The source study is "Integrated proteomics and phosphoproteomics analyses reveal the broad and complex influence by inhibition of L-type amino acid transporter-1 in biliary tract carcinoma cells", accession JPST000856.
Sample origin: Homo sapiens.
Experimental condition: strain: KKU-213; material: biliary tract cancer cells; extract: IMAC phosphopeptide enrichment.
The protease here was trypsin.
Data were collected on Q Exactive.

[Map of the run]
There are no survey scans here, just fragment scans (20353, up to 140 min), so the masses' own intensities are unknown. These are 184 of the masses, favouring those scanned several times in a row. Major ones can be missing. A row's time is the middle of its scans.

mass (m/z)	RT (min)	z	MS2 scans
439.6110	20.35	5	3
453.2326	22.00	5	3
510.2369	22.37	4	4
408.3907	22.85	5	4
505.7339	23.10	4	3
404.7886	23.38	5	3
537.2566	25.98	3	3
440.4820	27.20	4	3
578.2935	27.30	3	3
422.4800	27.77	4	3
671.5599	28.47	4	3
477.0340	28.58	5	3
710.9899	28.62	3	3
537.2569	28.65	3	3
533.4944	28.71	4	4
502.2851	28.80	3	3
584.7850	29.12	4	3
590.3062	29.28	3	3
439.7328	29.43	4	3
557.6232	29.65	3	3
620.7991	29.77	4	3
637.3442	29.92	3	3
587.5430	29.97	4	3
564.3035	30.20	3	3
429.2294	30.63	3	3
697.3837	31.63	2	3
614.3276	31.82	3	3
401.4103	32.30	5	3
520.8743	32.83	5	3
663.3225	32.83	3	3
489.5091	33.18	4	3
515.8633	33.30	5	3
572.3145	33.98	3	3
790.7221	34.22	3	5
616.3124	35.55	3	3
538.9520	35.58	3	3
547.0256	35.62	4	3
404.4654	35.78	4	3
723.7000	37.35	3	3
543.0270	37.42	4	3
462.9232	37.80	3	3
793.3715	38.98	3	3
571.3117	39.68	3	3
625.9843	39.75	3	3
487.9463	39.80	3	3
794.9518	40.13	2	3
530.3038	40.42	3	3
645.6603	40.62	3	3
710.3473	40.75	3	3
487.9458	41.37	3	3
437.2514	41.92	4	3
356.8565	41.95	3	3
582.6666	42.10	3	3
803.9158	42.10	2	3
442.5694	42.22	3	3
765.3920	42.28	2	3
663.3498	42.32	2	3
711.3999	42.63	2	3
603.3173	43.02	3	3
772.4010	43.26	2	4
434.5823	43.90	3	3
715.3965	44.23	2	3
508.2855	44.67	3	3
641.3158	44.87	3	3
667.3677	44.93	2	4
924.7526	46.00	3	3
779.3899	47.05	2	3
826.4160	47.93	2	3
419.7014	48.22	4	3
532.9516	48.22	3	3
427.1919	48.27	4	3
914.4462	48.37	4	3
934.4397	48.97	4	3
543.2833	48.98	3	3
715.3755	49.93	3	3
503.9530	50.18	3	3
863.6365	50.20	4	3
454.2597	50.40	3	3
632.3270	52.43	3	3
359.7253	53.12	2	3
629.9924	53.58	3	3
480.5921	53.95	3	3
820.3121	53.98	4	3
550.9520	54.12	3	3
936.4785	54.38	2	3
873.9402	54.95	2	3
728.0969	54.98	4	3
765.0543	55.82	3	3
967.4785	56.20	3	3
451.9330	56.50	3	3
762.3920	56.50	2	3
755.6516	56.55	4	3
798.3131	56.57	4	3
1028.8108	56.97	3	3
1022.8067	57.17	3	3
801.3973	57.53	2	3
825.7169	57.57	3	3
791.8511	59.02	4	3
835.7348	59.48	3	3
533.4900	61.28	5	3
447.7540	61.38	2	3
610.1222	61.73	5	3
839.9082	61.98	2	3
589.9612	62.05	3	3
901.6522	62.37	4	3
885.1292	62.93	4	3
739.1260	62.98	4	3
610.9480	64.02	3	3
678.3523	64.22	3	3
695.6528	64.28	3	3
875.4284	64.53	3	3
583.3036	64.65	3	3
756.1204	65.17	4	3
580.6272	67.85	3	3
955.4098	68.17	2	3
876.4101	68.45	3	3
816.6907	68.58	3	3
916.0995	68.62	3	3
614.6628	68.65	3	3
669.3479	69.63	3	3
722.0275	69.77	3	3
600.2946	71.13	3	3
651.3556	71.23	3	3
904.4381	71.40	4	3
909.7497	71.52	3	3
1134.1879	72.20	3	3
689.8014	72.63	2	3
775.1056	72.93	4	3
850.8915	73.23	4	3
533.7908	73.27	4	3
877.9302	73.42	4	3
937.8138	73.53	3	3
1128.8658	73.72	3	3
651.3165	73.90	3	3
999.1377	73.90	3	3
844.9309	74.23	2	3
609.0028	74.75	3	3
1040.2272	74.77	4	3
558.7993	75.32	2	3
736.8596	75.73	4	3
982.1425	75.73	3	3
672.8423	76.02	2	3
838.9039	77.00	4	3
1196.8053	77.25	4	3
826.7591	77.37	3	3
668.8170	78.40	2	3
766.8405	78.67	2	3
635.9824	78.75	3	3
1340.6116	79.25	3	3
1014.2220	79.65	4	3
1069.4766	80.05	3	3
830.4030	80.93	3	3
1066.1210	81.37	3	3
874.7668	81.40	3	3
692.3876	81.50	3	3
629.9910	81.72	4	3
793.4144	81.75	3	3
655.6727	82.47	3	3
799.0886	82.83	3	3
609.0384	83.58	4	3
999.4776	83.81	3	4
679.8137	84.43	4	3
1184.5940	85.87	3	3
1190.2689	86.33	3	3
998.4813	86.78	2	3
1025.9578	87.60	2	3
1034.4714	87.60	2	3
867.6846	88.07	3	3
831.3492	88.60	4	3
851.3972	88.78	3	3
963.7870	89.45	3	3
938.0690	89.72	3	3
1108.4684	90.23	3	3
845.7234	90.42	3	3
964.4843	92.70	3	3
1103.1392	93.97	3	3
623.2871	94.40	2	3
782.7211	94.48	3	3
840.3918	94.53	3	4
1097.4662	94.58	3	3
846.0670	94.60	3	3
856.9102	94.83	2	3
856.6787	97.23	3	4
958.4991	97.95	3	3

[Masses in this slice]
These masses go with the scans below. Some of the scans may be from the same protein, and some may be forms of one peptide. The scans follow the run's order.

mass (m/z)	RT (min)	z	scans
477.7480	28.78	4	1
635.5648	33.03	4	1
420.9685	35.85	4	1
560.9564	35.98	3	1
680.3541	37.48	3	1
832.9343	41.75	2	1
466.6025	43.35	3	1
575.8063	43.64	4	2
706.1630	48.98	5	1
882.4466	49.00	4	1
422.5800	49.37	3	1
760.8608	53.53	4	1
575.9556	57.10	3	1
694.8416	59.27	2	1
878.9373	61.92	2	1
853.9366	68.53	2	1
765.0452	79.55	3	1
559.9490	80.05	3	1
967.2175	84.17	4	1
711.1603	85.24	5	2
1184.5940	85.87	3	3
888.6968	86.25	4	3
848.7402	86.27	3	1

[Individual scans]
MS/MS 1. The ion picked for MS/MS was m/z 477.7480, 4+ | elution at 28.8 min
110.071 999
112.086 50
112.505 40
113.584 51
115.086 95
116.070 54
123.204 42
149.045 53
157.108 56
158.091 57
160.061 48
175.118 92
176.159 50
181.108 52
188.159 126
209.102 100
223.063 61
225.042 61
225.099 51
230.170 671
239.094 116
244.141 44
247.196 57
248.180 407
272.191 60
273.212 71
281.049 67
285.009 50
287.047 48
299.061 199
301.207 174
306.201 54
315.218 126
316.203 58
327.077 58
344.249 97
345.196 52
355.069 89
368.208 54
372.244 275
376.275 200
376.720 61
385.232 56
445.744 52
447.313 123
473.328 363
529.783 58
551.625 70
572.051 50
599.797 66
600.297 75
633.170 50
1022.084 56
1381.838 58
What each peak is: 110.071 -> imm(H), 230.170 -> whole tag, 473.328 -> y2, 372.244 -> b2, 376.275 -> y1, 301.207 -> b1, 315.218 -> y3++, 344.249 -> a2, 273.212 -> a1, 376.720 -> b5++, 529.783 -> y7-H3PO4++, 368.208 -> b5-NH3++, 112.086 -> imm(R-NH3)
Call: (tmt)-AAHSRNS(ph)MDRPK(tmt) (90%); or (tmt)-AAHS(ph)RNSMDRPK(tmt) (5%)
These differ only in where the modification sits.
Source protein: Ensconsin (MAP7, Q14244)

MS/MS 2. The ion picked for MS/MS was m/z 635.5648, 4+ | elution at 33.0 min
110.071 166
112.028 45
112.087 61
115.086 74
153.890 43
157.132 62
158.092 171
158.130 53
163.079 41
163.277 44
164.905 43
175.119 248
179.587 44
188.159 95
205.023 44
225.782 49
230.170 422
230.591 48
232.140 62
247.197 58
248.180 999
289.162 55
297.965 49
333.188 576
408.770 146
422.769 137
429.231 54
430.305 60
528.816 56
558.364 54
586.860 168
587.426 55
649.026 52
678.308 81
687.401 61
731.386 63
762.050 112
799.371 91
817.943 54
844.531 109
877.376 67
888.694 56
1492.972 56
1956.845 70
What each peak is: nothing assigned
Call: unidentified

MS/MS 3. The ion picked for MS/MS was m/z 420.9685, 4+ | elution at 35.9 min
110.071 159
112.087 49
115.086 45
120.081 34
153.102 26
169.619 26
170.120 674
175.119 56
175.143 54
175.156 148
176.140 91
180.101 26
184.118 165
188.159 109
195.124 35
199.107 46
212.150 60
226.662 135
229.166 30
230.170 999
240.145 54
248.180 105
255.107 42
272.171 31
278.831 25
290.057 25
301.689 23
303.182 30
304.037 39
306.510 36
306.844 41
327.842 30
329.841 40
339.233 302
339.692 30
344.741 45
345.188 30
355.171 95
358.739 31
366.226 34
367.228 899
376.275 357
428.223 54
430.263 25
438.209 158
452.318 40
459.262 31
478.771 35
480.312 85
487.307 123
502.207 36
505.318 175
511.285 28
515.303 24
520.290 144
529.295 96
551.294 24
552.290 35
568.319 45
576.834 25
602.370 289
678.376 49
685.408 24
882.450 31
What each peak is: 230.170 -> whole tag, 367.228 -> b1, 376.275 -> y1, 339.233 -> a1, 602.370 -> y3, 505.318 -> y2, 184.118 -> b1++, 110.071 -> imm(H), 487.307 -> y2-H2O, 480.312 -> b2, 112.087 -> imm(R-NH3), 678.376 -> b4-CH4SO, 452.318 -> a2, 478.771 -> y6-H3PO4++, 552.290 -> y7-H3PO4++, 685.408 -> y4-H3PO4, 301.689 -> y3++
Call: (tmt)-HIM(ox)DRT(ph)PEK(tmt) (99%)
Source protein: Breast cancer anti-estrogen resistance protein 3 (BCAR3, O75815)

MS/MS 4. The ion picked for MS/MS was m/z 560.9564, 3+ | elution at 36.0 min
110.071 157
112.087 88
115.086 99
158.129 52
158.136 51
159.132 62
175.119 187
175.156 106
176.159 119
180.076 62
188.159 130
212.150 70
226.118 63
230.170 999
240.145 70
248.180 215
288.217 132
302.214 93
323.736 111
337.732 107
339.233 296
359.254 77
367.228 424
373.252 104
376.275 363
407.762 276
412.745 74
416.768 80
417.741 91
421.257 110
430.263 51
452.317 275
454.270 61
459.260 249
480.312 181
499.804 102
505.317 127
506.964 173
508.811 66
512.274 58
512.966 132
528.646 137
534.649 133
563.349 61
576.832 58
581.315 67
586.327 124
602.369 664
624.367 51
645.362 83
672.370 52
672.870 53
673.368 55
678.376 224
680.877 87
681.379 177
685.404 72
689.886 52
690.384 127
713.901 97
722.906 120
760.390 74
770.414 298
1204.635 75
Same neutral mass as scan 3, in a different charge state and at about the same time. Recurring here: scan 3's b1, b2, y1, y2 and y3.
What each peak is: 230.170 -> whole tag, 602.369 -> y3, 367.228 -> b1, 376.275 -> y1, 339.233 -> a1, 452.317 -> a2, 678.376 -> b4-CH4SO, 480.312 -> b2, 110.071 -> imm(H), 505.317 -> y2, 421.257 -> y5-H3PO4++, 112.087 -> imm(R-NH3), 685.404 -> y4-H3PO4, 563.349 -> b3-CH4SO
Call: (tmt)-HIM(ox)DRT(ph)PEK(tmt) (99%)
Source protein: Breast cancer anti-estrogen resistance protein 3 (BCAR3, O75815)

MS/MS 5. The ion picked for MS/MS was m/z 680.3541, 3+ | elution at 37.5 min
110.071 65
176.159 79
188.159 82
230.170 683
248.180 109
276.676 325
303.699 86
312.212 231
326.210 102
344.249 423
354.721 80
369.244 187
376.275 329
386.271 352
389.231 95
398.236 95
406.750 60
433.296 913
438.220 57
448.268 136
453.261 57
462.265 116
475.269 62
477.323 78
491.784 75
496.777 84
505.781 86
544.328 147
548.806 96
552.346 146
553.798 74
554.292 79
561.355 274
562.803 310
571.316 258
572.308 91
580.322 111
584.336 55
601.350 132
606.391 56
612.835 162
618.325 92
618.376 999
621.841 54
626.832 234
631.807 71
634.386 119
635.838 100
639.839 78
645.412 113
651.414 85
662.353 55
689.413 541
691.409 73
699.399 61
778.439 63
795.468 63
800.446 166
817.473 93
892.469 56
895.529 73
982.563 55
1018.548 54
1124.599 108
What each peak is: 618.376 -> y4, 433.296 -> y2, 230.170 -> whole tag, 689.413 -> y5, 386.271 -> b1, 376.275 -> y1, 276.676 -> b3-H3PO4++, 562.803 -> b9-H3PO4++, 561.355 -> y3, 626.832 -> b10-H3PO4++, 800.446 -> y6-NH3, 544.328 -> y3-NH3, 552.346 -> b3-H3PO4, 601.350 -> y4-NH3, 462.265 -> b7-H3PO4++, 1124.599 -> b9-H3PO4, 326.210 -> b4-H3PO4++, 398.236 -> b6-H3PO4++, 817.473 -> y6, 505.781 -> b8-H3PO4++, 651.414 -> b4-H3PO4, 354.721 -> b5-H3PO4++, 795.468 -> b6-H3PO4, 438.220 -> b6-H2O++, 662.353 -> b11-H3PO4++, 1018.548 -> y8
Call: (tmt)-RPS(ph)VGSQSNQAGQGK(tmt) (99%)
Source protein: Histone lysine demethylase PHF8 (PHF8, Q9UPP1)

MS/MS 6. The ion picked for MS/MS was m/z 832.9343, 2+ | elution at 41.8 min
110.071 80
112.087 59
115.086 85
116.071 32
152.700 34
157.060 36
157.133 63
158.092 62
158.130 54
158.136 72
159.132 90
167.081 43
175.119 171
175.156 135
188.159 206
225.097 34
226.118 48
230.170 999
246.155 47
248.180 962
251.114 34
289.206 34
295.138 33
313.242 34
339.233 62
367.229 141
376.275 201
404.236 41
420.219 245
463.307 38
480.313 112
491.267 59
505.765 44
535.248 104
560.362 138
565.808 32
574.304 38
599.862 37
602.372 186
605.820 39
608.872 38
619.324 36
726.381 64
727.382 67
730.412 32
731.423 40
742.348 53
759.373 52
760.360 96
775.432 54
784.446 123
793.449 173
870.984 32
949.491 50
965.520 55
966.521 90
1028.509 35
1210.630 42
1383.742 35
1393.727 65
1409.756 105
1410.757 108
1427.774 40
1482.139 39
Relative to scan 3, this peptide measures about 15.99 Da lighter. Recurring here: scan 3's b1, b2, y1 and y3.
What each peak is: 230.170 -> whole tag, 376.275 -> y1, 602.372 -> y3, 367.229 -> b1, 480.313 -> b2, 110.071 -> imm(H), 726.381 -> b4, 339.233 -> a1, 112.087 -> imm(R-NH3), 965.520 -> b6-H3PO4
Call: (tmt)-HIMDRT(ph)PEK(tmt) (90%)
Source protein: Breast cancer anti-estrogen resistance protein 3 (BCAR3, O75815)

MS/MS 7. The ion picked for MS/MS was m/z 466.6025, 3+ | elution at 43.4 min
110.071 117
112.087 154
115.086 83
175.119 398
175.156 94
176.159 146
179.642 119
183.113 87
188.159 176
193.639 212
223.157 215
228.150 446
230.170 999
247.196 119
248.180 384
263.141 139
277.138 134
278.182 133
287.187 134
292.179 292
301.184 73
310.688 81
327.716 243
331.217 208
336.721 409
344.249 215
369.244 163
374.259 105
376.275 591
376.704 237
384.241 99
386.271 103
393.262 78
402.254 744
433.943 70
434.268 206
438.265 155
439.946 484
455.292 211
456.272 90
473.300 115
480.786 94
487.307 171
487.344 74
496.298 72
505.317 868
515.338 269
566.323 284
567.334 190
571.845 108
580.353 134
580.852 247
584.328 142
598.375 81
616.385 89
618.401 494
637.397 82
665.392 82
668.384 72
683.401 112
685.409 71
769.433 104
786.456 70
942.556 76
What each peak is: 230.170 -> whole tag, 505.317 -> y2, 376.275 -> y1, 618.401 -> y3, 228.150 -> b2-H3PO4++, 292.179 -> b3-H3PO4++, 193.639 -> b1++, 455.292 -> b2-H3PO4, 487.307 -> y2-H2O, 112.087 -> imm(R-NH3), 277.138 -> b2++, 386.271 -> b1, 433.943 -> precursor-H3PO4+++
Call: (tmt)-RS(ph)QVIEK(tmt) (99%)
Source protein: Myosin phosphatase Rho-interacting protein (MPRIP, Q6WCQ1)

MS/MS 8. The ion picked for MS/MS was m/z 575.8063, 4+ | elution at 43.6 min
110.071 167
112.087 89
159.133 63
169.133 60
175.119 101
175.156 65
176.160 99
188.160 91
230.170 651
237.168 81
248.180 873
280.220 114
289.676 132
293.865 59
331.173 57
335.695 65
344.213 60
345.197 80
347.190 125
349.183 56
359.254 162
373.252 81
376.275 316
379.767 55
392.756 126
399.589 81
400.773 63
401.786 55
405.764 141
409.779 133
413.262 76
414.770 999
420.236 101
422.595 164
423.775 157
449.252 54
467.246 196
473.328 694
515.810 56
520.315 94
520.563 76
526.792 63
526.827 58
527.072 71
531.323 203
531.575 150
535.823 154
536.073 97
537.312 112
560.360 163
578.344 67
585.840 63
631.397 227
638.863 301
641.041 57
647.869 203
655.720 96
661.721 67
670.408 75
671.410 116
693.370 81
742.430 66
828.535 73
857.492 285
What each peak is: 414.770 -> b4-H3PO4++, 473.328 -> y2, 230.170 -> whole tag, 376.275 -> y1, 638.863 -> b7++, 857.492 -> y6, 631.397 -> y4, 560.360 -> y3, 112.087 -> imm(R-NH3), 373.252 -> b3++, 237.168 -> y2++, 828.535 -> b4-H3PO4, 742.430 -> y5-H2O
Call: (tmt)-K(tmt)GTT(ph)PPRS(ph)PEASPK(tmt) (98%)
Source protein: Junctophilin-1 (JPH1, Q9HDC5)

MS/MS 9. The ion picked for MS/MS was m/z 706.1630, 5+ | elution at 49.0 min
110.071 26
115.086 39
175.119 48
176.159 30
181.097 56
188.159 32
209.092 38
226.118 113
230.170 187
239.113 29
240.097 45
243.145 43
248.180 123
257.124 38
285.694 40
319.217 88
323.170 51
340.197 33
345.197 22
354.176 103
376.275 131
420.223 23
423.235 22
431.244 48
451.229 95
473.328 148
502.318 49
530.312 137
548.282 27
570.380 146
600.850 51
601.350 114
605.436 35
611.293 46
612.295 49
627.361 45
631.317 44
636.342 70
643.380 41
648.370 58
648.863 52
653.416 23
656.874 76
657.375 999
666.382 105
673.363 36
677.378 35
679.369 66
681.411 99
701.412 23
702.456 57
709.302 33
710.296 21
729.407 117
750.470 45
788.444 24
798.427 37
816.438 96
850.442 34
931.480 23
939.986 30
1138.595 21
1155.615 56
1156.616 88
What each peak is: 230.170 -> whole tag, 473.328 -> y2, 570.380 -> y3, 530.312 -> b4, 376.275 -> y1, 729.407 -> b6, 601.350 -> b5, 354.176 -> PQQ internal, 816.438 -> b7, 451.229 -> PQQP internal, 600.850 -> y9-H3PO4++, 323.170 -> QPP internal, 502.318 -> a4, 431.244 -> b3, 750.470 -> y5-H3PO4, 285.694 -> y3++, 798.427 -> b7-H2O, 548.282 -> PQQPP internal, 788.444 -> a7, 701.412 -> a6, 420.223 -> QPPP internal, 653.416 -> y4-H3PO4
Call: (tmt)-GSGVAQSPQQPPPQQQQQQPPQQPT(ph)PPK(tmt) (90%)
Source protein: Phosphofurin acidic cluster sorting protein 1 (PACS1, Q6VY07)

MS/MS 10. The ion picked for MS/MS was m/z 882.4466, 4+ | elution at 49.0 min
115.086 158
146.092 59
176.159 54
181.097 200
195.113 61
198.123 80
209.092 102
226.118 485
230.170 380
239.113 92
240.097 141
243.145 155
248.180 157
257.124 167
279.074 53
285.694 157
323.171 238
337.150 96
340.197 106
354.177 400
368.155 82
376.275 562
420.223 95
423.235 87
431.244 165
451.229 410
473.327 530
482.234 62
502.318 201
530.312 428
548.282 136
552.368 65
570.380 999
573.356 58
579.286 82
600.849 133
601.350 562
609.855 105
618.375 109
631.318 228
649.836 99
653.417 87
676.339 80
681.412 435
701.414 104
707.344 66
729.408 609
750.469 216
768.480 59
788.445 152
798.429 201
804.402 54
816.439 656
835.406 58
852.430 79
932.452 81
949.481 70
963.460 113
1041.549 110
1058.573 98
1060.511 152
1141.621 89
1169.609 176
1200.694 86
The same neutral mass as scan 9, in a different charge state and at about the same time. Shared peaks include that scan's b4, b5, b6, b7, y1, y2, y3 and y3++.
What each peak is: 570.380 -> y3, 816.439 -> b7, 729.408 -> b6, 376.275 -> y1, 601.350 -> b5, 473.327 -> y2, 226.118 -> PQ internal, 530.312 -> b4, 451.229 -> PQQP internal, 354.177 -> PQQ internal, 230.170 -> whole tag, 323.171 -> QPP internal, 750.469 -> y5-H3PO4, 798.429 -> b7-H2O, 502.318 -> a4, 1169.609 -> b10, 257.124 -> QQ internal, 431.244 -> b3, 285.694 -> y3++, 788.445 -> a7, 548.282 -> PQQPP internal, 600.849 -> y9-H3PO4++, 1041.549 -> b9, 701.414 -> a6, 649.836 -> y9++, 420.223 -> QPPP internal, 1141.621 -> a10, 653.417 -> y4-H3PO4, 1200.694 -> y9-H3PO4, 579.286 -> PPQQQ internal, 676.339 -> PPPQQQ internal, 198.123 -> PQ-CO internal, 707.344 -> PPQQQQ internal, 552.368 -> y3-H2O, 482.234 -> PQQQ internal, 195.113 -> PP internal, 573.356 -> a5, 279.074 -> PT(ph) internal
Call: (tmt)-GSGVAQSPQQPPPQQQQQQPPQQPT(ph)PPK(tmt) (90%)
Source protein: Phosphofurin acidic cluster sorting protein 1 (PACS1, Q6VY07)

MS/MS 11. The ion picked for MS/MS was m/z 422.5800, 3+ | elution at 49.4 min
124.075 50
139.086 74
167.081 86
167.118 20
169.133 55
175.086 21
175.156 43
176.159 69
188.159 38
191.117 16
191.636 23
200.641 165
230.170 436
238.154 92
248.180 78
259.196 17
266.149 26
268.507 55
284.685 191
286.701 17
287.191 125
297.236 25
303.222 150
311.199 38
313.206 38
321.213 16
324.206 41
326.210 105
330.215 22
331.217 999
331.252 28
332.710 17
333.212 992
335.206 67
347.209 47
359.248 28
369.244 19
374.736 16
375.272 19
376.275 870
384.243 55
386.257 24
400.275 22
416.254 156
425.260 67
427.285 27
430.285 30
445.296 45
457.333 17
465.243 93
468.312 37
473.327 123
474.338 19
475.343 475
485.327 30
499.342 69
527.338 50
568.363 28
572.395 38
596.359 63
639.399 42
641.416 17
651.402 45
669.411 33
What each peak is: 331.217 -> b1, 376.275 -> y1, 475.343 -> y2, 230.170 -> whole tag, 303.222 -> a1, 499.342 -> a3, 596.359 -> b4-H3PO4, 527.338 -> b3, 572.395 -> y3, 359.248 -> y1-NH3, 400.275 -> a2, 457.333 -> y2-H2O, 286.701 -> y3++, 641.416 -> y4-H3PO4, 321.213 -> y4-H3PO4++
Call: (tmt)-TPVS(ph)PVK(tmt) (99%)
Source protein: Ribosomal protein S6 kinase beta-1 (RPS6KB1, P23443) (or a close relative)

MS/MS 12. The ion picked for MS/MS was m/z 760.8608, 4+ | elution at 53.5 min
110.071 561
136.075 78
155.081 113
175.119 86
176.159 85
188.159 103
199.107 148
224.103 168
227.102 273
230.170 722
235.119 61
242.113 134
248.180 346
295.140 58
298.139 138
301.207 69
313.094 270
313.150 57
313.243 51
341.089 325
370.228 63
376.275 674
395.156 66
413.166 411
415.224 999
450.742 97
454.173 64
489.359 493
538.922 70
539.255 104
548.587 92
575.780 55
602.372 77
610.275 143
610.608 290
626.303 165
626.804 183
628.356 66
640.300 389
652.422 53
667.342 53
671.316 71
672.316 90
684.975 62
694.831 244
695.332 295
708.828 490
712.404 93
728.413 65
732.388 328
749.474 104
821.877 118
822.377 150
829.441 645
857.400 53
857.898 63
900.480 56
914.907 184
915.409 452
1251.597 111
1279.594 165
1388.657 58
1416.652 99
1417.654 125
What each peak is: 415.224 -> y4++, 230.170 -> whole tag, 376.275 -> y1, 829.441 -> y4, 110.071 -> imm(H), 489.359 -> y2, 708.828 -> b9++, 413.166 -> PEAD internal, 640.300 -> b8++, 732.388 -> y3, 341.089 -> PY(ph) internal, 610.608 -> b13+++ iso1, 227.102 -> PE internal, 313.094 -> PY(ph)-CO internal, 914.907 -> b13++, 224.103 -> PGS-H2O internal, 1279.594 -> b8, 822.377 -> b11++ iso1, 199.107 -> PE-CO internal, 610.275 -> b13+++, 298.139 -> PEA internal, 242.113 -> PGS internal, 1417.654 -> b9 iso1, 821.877 -> b11++, 155.081 -> PG internal, 1251.597 -> a8, 1416.652 -> b9, 450.742 -> y5++, 136.075 -> imm(Y), 454.173 -> PY(ph)L internal, 857.898 -> b12++ iso1, 235.119 -> HP internal, 1388.657 -> a9, 313.150 -> PGSA internal, 900.480 -> y5, 575.780 -> b7++, 857.400 -> b12++
Call: (tmt)-YC(cam)RPESQEHPEADPGSAAPY(ph)LK(tmt) (99%)
Source protein: Signal transducer and activator of transcription 3 (STAT3, P40763)

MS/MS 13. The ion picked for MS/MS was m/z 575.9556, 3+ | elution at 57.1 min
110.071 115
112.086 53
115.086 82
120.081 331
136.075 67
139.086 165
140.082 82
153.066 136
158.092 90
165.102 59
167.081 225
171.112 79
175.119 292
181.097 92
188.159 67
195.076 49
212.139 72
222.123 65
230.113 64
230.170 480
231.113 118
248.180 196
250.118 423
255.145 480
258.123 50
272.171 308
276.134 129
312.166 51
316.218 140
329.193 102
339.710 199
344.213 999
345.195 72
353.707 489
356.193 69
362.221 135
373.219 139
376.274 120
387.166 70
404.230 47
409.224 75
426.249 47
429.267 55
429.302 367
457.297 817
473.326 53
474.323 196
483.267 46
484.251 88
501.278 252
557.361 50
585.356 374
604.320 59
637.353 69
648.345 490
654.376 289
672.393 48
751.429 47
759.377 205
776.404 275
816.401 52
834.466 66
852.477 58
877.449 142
What each peak is: 344.213 -> b1, 457.297 -> b2, 648.345 -> y5, 230.170 -> whole tag, 255.145 -> y2-NH3, 585.356 -> b3, 429.302 -> a2, 120.081 -> imm(F), 272.171 -> y2, 175.119 -> y1, 654.376 -> b4-H3PO4, 776.404 -> y6, 501.278 -> y4, 759.377 -> y6-NH3, 877.449 -> y7, 316.218 -> a1, 373.219 -> y3, 276.134 -> QF internal, 158.092 -> y1-NH3, 484.251 -> y4-NH3, 356.193 -> y3-NH3, 230.113 -> TQ internal, 852.477 -> b6-H3PO4, 112.086 -> imm(R-NH3), 557.361 -> a3, 751.429 -> b5-H3PO4, 483.267 -> y4-H2O
Call: (tmt)-NLQS(ph)PTQFQTPR (95%)
Source protein: Serine/threonine-protein kinase ULK1 (ULK1, O75385)

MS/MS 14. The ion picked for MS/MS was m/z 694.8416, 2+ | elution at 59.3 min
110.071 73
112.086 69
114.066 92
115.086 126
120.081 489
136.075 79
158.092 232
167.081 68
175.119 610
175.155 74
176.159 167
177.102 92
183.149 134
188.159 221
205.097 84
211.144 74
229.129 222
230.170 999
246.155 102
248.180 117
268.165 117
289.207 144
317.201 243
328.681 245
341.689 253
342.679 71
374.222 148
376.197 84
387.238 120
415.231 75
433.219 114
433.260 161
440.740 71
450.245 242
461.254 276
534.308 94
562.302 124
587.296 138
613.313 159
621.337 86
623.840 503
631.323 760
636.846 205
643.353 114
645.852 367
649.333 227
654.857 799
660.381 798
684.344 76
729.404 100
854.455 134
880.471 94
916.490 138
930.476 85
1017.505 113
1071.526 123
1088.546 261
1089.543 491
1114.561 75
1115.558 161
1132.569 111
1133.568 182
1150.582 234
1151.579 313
What each peak is: 230.170 -> whole tag, 660.381 -> y6, 631.323 -> b5-H3PO4, 175.119 -> y1, 120.081 -> imm(F), 645.852 -> precursor-H3PO4++, 461.254 -> b3, 317.201 -> b1, 450.245 -> y4, 158.092 -> y1-NH3, 229.129 -> y2-NH3, 433.260 -> a3, 374.222 -> b2, 289.207 -> a1, 562.302 -> b4, 268.165 -> PLG internal, 643.353 -> y6-NH3, 433.219 -> y4-NH3, 246.155 -> y2, 729.404 -> y7-H3PO4, 534.308 -> a4, 376.197 -> y3-NH3, 415.231 -> PLGF internal, 112.086 -> imm(R-NH3)
Call: (tmt)-SGSTS(ph)PLGFAR (99%)
Source protein: Serine/threonine-protein kinase ULK1 (ULK1, O75385)

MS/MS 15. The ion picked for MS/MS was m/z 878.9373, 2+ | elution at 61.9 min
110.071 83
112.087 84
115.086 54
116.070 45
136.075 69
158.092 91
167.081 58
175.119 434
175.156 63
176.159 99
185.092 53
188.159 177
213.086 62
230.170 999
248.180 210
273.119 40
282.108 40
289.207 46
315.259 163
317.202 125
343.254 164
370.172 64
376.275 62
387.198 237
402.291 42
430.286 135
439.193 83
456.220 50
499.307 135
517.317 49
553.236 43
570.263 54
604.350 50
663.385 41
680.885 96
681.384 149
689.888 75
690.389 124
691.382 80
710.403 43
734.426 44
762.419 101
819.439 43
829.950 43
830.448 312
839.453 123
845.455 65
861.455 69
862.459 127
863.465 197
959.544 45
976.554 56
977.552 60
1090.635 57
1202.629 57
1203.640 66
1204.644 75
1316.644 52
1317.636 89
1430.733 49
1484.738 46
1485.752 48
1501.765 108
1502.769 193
What each peak is: 230.170 -> whole tag, 175.119 -> y1, 387.198 -> y3, 863.465 -> b7, 343.254 -> b1, 315.259 -> a1, 430.286 -> b2, 499.307 -> b3-H2O, 762.419 -> b6, 158.092 -> y1-NH3, 112.087 -> imm(R-NH3), 439.193 -> y7-NH3++, 691.382 -> b5, 845.455 -> b7-H2O, 370.172 -> y3-NH3, 977.552 -> b8 iso1, 976.554 -> b8, 570.263 -> y5-H3PO4, 1316.644 -> y13-H3PO4, 456.220 -> y4-H3PO4, 604.350 -> b4, 517.317 -> b3, 734.426 -> a6, 829.950 -> precursor-H3PO4++, 402.291 -> a2, 663.385 -> a5, 273.119 -> y2-NH3
Call: (tmt)-LSSSSATLLNS(ph)PDR (99%)
Source protein: Ensconsin (MAP7, Q14244)

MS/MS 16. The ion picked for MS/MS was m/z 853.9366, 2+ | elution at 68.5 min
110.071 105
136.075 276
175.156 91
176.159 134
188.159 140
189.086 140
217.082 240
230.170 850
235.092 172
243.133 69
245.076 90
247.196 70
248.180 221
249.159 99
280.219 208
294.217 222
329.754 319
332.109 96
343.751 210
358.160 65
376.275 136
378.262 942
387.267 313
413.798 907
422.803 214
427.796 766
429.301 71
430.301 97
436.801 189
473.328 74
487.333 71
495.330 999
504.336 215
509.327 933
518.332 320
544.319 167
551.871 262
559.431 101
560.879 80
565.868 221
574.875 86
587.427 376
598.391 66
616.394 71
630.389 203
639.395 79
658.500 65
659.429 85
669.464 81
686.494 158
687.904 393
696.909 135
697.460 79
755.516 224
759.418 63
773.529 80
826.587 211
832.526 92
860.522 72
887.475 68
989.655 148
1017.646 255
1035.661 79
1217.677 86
What each peak is: 509.327 -> b5-H2O++, 230.170 -> whole tag, 687.904 -> b8-H2O++, 587.427 -> b1, 518.332 -> b5++, 136.075 -> imm(Y), 1017.646 -> b5-H2O, 217.082 -> y2-H3PO4, 755.516 -> b3-H2O, 565.868 -> b6-H2O++, 630.389 -> b7-H2O++, 686.494 -> b2, 696.909 -> b8++, 559.431 -> a1, 332.109 -> y3-H3PO4, 574.875 -> b6++, 669.464 -> b2-NH3, 773.529 -> b3, 1035.661 -> b5, 639.395 -> b7++, 358.160 -> LED internal, 658.500 -> a2
Call: (tmt)-K(tmt)VSVYLEDT(ph)D (95%)
Source protein: Myelin protein zero-like protein 2 (MPZL2, O60487)

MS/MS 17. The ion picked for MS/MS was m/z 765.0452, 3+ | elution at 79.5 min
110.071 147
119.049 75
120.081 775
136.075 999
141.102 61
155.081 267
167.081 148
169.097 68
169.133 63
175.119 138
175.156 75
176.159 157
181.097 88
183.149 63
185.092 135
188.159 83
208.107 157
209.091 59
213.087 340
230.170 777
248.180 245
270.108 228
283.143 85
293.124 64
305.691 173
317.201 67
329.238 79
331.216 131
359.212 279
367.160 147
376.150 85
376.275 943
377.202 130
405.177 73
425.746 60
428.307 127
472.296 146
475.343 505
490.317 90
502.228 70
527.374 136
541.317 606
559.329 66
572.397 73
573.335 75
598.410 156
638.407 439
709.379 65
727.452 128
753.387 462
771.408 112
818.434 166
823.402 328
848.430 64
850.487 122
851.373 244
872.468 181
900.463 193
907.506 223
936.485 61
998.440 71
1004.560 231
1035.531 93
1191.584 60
What each peak is: 136.075 -> imm(Y), 376.275 -> y1, 230.170 -> whole tag, 120.081 -> imm(F), 541.317 -> b3-H3PO4, 475.343 -> y2, 638.407 -> y3, 213.087 -> PD internal, 359.212 -> b1, 155.081 -> PG internal, 851.373 -> b5, 1004.560 -> y7, 270.108 -> GPD internal, 907.506 -> y6, 900.463 -> b6-H3PO4, 367.160 -> PGPD internal, 472.296 -> b2, 185.092 -> PD-CO internal, 331.216 -> a1, 850.487 -> y5, 376.150 -> PDY internal, 998.440 -> b6, 425.746 -> y5++, 1191.584 -> b8-H3PO4
Call: (tmt)-ELS(ph)PDFYQPGPDYVK(tmt) (99%)
Source protein: Junctophilin-1 (JPH1, Q9HDC5)

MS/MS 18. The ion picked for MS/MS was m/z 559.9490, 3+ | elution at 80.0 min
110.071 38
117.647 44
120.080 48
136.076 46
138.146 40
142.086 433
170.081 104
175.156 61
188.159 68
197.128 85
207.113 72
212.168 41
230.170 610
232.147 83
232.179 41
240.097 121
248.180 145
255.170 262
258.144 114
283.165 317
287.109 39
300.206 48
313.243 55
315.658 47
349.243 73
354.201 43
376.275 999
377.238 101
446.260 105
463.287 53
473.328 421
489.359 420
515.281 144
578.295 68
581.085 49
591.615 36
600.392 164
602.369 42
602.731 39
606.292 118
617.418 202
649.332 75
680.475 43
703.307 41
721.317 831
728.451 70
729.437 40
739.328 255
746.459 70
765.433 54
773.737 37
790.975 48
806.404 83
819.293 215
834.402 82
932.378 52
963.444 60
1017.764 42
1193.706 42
What each peak is: 376.275 -> y1, 721.317 -> b4-H3PO4, 230.170 -> whole tag, 489.359 -> y2, 819.293 -> b4, 617.418 -> y3, 600.392 -> y3-NH3, 606.292 -> b3-H3PO4, 446.260 -> b2-H3PO4, 377.238 -> b1, 834.402 -> b5-H3PO4, 349.243 -> a1, 728.451 -> y4-H2O, 746.459 -> y4, 963.444 -> b6-H3PO4, 932.378 -> b5, 120.080 -> imm(F), 729.437 -> y4-NH3
Call: (tmt)-FS(ph)C(cam)DIEQLK(tmt) (99%)
Source protein: SPATS2-like protein (SPATS2L, Q9NUQ6)

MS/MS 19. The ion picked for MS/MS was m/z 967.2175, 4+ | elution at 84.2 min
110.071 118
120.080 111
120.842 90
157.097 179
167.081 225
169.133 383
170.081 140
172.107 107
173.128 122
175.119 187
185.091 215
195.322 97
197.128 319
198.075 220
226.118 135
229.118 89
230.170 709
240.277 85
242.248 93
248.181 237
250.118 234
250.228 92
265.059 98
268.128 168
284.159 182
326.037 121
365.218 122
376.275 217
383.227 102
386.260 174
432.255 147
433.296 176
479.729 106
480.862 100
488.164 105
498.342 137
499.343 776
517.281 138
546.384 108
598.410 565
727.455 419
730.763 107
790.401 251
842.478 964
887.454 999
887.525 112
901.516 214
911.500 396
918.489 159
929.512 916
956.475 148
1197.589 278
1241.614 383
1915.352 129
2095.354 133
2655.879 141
What each peak is: 887.454 -> y9, 842.478 -> b6, 929.512 -> b7, 499.343 -> b3, 230.170 -> whole tag, 598.410 -> b4, 727.455 -> b5, 911.500 -> b7-H2O, 1241.614 -> y13-H3PO4, 169.133 -> PV-CO internal, 197.128 -> PV internal, 790.401 -> y8, 167.081 -> SP-H2O internal, 185.091 -> SP internal, 901.516 -> a7, 175.119 -> y1, 284.159 -> SPV internal, 157.097 -> SP-CO internal, 386.260 -> b2, 956.475 -> y10-H3PO4, 432.255 -> y4, 383.227 -> SPVV internal, 265.059 -> S(ph)P internal, 229.118 -> VE internal
Call: (tmt)-VGLVEDSPSTAGDGDDSPVVSLTVPSTS(ph)PPSSSGLSR (85%); or something unlisted (15%)
Source protein: Phosphofurin acidic cluster sorting protein 1 (PACS1, Q6VY07)

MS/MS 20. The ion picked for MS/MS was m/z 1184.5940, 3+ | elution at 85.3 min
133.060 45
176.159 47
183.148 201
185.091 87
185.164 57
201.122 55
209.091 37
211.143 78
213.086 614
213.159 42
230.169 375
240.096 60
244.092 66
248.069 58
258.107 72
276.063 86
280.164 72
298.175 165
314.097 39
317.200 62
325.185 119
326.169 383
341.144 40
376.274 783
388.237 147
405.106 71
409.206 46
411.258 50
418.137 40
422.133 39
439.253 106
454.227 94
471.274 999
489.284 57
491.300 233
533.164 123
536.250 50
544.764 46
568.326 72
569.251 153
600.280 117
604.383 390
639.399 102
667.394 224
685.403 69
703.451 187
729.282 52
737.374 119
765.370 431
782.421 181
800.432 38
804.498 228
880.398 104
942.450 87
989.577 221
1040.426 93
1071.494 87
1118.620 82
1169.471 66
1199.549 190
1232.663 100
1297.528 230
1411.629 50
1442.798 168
What each peak is: 471.274 -> b3-H2O, 376.274 -> y1, 213.086 -> PD internal, 604.383 -> y3, 326.169 -> PDI internal, 230.169 -> whole tag, 491.300 -> y2, 804.498 -> y5, 667.394 -> b5-H2O, 989.577 -> y7, 183.148 -> PI-CO internal, 1199.549 -> b9-NH3, 703.451 -> y4, 782.421 -> b6-NH3, 1442.798 -> y11, 298.175 -> TPV internal, 388.237 -> b2, 325.185 -> PIN internal, 439.253 -> PDIL internal, 1232.663 -> y9, 454.227 -> QPDI internal, 942.450 -> b7-NH3, 1071.494 -> b8-NH3, 185.091 -> PD-CO internal, 1118.620 -> y8, 211.143 -> PI internal, 258.107 -> EQ internal, 568.326 -> b4-H2O, 280.164 -> TPV-H2O internal, 685.403 -> b5, 244.092 -> NE internal, 317.200 -> b1, 240.096 -> EQ-H2O internal, 185.164 -> LV-CO internal, 489.284 -> b3, 201.122 -> TV internal, 1411.629 -> b11-NH3, 213.159 -> LV internal, 418.137 -> C(cam)EQ internal, 341.144 -> QPD internal
Call: (tmt)-SATPVNC(cam)EQPDILVSST(ph)PINEGQTVLDK(tmt) selected as M+1 (30%); or (tmt)-SATPVN(deam)C(cam)EQPDILVS(ph)STPINEGQTVLDK(tmt) (20%); or (tmt)-SATPVNC(cam)EQPDILVS(ph)STPINEGQTVLDK(tmt) selected as M+1 (15%); or (tmt)-SAT(ph)PVNC(cam)EQPDILVSSTPINEGQTVLDK(tmt) selected as M+1 (10%); or something unlisted (25%)
Source protein: TATA element modulatory factor (TMF1, P82094), if the peptide is right

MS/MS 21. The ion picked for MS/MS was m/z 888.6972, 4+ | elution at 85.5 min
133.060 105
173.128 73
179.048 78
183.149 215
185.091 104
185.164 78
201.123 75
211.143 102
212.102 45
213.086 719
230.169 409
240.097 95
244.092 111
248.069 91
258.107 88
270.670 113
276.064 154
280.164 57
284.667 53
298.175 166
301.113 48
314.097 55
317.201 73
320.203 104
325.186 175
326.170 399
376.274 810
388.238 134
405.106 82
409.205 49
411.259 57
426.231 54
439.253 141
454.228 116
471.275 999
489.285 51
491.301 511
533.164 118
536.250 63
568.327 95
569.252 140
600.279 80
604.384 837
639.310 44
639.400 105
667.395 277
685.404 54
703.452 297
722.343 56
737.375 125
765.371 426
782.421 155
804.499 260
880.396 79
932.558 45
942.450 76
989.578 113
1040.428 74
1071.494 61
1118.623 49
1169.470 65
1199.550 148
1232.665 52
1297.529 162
What each peak is: 471.275 -> b3-H3PO4, 604.384 -> y3, 376.274 -> y1, 213.086 -> PD internal, 491.301 -> y2, 765.371 -> b5, 230.169 -> whole tag, 326.170 -> PDI internal, 703.452 -> y4, 667.395 -> b5-H3PO4, 804.499 -> y5, 183.149 -> PI-CO internal, 325.186 -> PIN internal, 439.253 -> PDIL internal, 569.252 -> b3, 388.238 -> b2, 737.375 -> a5, 454.228 -> QPDI internal, 989.578 -> y7, 244.092 -> NE internal, 185.091 -> PD-CO internal, 211.143 -> PI internal, 240.097 -> EQ-H2O internal, 568.327 -> b4-H3PO4, 258.107 -> EQ internal, 201.123 -> TV internal, 317.201 -> b1, 173.128 -> TV-CO internal, 426.231 -> TPIN internal, 1232.665 -> y9, 1118.623 -> y8, 301.113 -> NEG internal, 932.558 -> y6, 639.310 -> PINEGQ internal
Call: (tmt)-SAT(ph)PVNC(cam)EQPDILVSSTPINEGQTVLDK(tmt) selected as M+1 (95%)
Source protein: TATA element modulatory factor (TMF1, P82094)

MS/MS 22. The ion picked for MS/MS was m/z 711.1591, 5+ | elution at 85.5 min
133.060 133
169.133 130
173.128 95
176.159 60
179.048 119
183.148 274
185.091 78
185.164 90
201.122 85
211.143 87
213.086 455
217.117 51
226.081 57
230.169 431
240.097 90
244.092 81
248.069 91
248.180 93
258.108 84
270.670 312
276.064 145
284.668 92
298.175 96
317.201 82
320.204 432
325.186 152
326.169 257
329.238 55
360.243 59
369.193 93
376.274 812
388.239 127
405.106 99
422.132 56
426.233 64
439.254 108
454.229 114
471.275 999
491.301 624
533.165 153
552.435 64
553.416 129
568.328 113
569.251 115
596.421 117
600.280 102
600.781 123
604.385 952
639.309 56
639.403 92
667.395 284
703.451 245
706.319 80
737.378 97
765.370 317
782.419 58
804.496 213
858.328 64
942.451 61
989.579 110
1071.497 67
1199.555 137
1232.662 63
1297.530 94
What each peak is: 471.275 -> b3-H3PO4, 604.385 -> y3, 376.274 -> y1, 491.301 -> y2, 213.086 -> PD internal, 230.169 -> whole tag, 765.370 -> b5, 667.395 -> b5-H3PO4, 183.148 -> PI-CO internal, 326.169 -> PDI internal, 703.451 -> y4, 804.496 -> y5, 325.186 -> PIN internal, 388.239 -> b2, 569.251 -> b3, 454.229 -> QPDI internal, 568.328 -> b4-H3PO4, 989.579 -> y7, 439.254 -> PDIL internal, 737.378 -> a5, 173.128 -> TV-CO internal, 240.097 -> EQ-H2O internal, 211.143 -> PI internal, 201.122 -> TV internal, 258.108 -> EQ internal, 317.201 -> b1, 244.092 -> NE internal, 185.091 -> PD-CO internal, 426.233 -> TPIN internal, 1232.662 -> y9, 360.243 -> a2, 226.081 -> NE-H2O internal, 639.309 -> PINEGQ internal
Call: (tmt)-SAT(ph)PVNC(cam)EQPDILVSSTPINEGQTVLDK(tmt) selected as M+1 (90%)
Source protein: TATA element modulatory factor (TMF1, P82094)

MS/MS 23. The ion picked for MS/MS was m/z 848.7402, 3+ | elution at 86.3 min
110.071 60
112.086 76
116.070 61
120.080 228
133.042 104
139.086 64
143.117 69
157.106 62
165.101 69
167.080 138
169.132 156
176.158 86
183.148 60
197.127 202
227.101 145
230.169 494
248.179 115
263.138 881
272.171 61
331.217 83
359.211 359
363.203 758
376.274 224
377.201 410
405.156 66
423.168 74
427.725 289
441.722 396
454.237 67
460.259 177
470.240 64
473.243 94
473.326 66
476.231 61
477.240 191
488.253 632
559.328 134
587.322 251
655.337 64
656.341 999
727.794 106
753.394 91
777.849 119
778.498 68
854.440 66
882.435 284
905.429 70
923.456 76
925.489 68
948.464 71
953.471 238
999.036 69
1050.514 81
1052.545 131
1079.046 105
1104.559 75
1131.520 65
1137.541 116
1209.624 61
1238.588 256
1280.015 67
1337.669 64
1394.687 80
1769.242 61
What each peak is: 656.341 -> b4-H3PO4, 263.138 -> y2, 488.253 -> b2, 230.169 -> whole tag, 359.211 -> b1, 882.435 -> b6-H3PO4, 1238.588 -> y10, 587.322 -> b3, 953.471 -> b7-H3PO4, 120.080 -> imm(F), 197.127 -> PV internal, 460.259 -> a2, 169.132 -> PV-CO internal, 227.101 -> PE internal, 559.328 -> a3, 1052.545 -> b8-H3PO4, 1137.541 -> y9, 133.042 -> imm(C(cam)), 473.243 -> TSQR internal, 753.394 -> b5-H3PO4, 331.217 -> a1, 1050.514 -> y8, 1394.687 -> y12, 112.086 -> imm(R-NH3), 423.168 -> y3, 905.429 -> y7-NH3, 405.156 -> y3-H2O, 470.240 -> b2-H2O, 1337.669 -> y11
Call: (tmt)-EEVS(ph)PEAVGVTSQRPVFC(cam)PF (99%)
Source protein: Transcription intermediary factor 1-alpha (TRIM24, O15164)

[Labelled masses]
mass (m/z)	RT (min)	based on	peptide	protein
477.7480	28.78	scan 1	(tmt)-AAHSRNS(ph)MDRPK(tmt) (site uncertain)	MAP7
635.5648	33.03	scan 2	unlabelled	-
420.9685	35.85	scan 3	(tmt)-HIM(ox)DRT(ph)PEK(tmt)	BCAR3
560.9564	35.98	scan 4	(tmt)-HIM(ox)DRT(ph)PEK(tmt)	BCAR3
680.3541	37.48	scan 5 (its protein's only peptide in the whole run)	(tmt)-RPS(ph)VGSQSNQAGQGK(tmt)	PHF8 (rests on one peptide)
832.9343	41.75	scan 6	(tmt)-HIMDRT(ph)PEK(tmt)	BCAR3
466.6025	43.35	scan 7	(tmt)-RS(ph)QVIEK(tmt)	MPRIP
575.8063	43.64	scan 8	(tmt)-K(tmt)GTT(ph)PPRS(ph)PEASPK(tmt)	JPH1
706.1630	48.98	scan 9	(tmt)-GSGVAQSPQQPPPQQQQQQPPQQPT(ph)PPK(tmt)	PACS1
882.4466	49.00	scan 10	(tmt)-GSGVAQSPQQPPPQQQQQQPPQQPT(ph)PPK(tmt)	PACS1
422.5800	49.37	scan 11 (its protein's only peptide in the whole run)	(tmt)-TPVS(ph)PVK(tmt)	RPS6KB1 (or a close relative) (rests on one peptide)
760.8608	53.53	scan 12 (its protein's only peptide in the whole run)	(tmt)-YC(cam)RPESQEHPEADPGSAAPY(ph)LK(tmt)	STAT3 (rests on one peptide)
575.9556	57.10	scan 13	(tmt)-NLQS(ph)PTQFQTPR	ULK1
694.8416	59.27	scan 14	(tmt)-SGSTS(ph)PLGFAR	ULK1
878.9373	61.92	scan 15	(tmt)-LSSSSATLLNS(ph)PDR	MAP7
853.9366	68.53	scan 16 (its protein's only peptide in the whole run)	(tmt)-K(tmt)VSVYLEDT(ph)D	MPZL2 (rests on one peptide)
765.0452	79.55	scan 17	(tmt)-ELS(ph)PDFYQPGPDYVK(tmt)	JPH1
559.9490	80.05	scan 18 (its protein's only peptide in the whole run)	(tmt)-FS(ph)C(cam)DIEQLK(tmt)	SPATS2L (rests on one peptide)
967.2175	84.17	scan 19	(tmt)-VGLVEDSPSTAGDGDDSPVVSLTVPSTS(ph)PPSSSGLSR	PACS1
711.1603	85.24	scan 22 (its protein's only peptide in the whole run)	(tmt)-SAT(ph)PVNC(cam)EQPDILVSSTPINEGQTVLDK(tmt) selected as M+1	TMF1 (rests on one peptide)
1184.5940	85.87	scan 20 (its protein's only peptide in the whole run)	(tmt)-SATPVNC(cam)EQPDILVSST(ph)PINEGQTVLDK(tmt) selected as M+1 (only a guess)	TMF1, if the peptide is right (rests on one peptide)
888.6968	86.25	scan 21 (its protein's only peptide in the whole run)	(tmt)-SAT(ph)PVNC(cam)EQPDILVSSTPINEGQTVLDK(tmt) selected as M+1	TMF1 (rests on one peptide)
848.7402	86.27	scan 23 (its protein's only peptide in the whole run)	(tmt)-EEVS(ph)PEAVGVTSQRPVFC(cam)PF	TRIM24 (rests on one peptide)

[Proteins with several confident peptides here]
- Scans 1 and 15: 2 peptides of Ensconsin (MAP7, Q14244). These scans cover residues 199-212 and 262-273 of its 749 residues.
- Scans 8 and 17: 2 peptides of Junctophilin-1 (JPH1, Q9HDC5). These scans cover residues 411-425 and 458-471 of its 661 residues.
- Scans 9, 10 and 19: 2 peptides of Phosphofurin acidic cluster sorting protein 1 (PACS1, Q6VY07). These scans cover residues 22-49 and 754-790 of its 963 residues.
- Scans 13 and 14: 2 peptides of Serine/threonine-protein kinase ULK1 (ULK1, O75385). These scans cover residues 447-458 and 465-475 of its 1050 residues.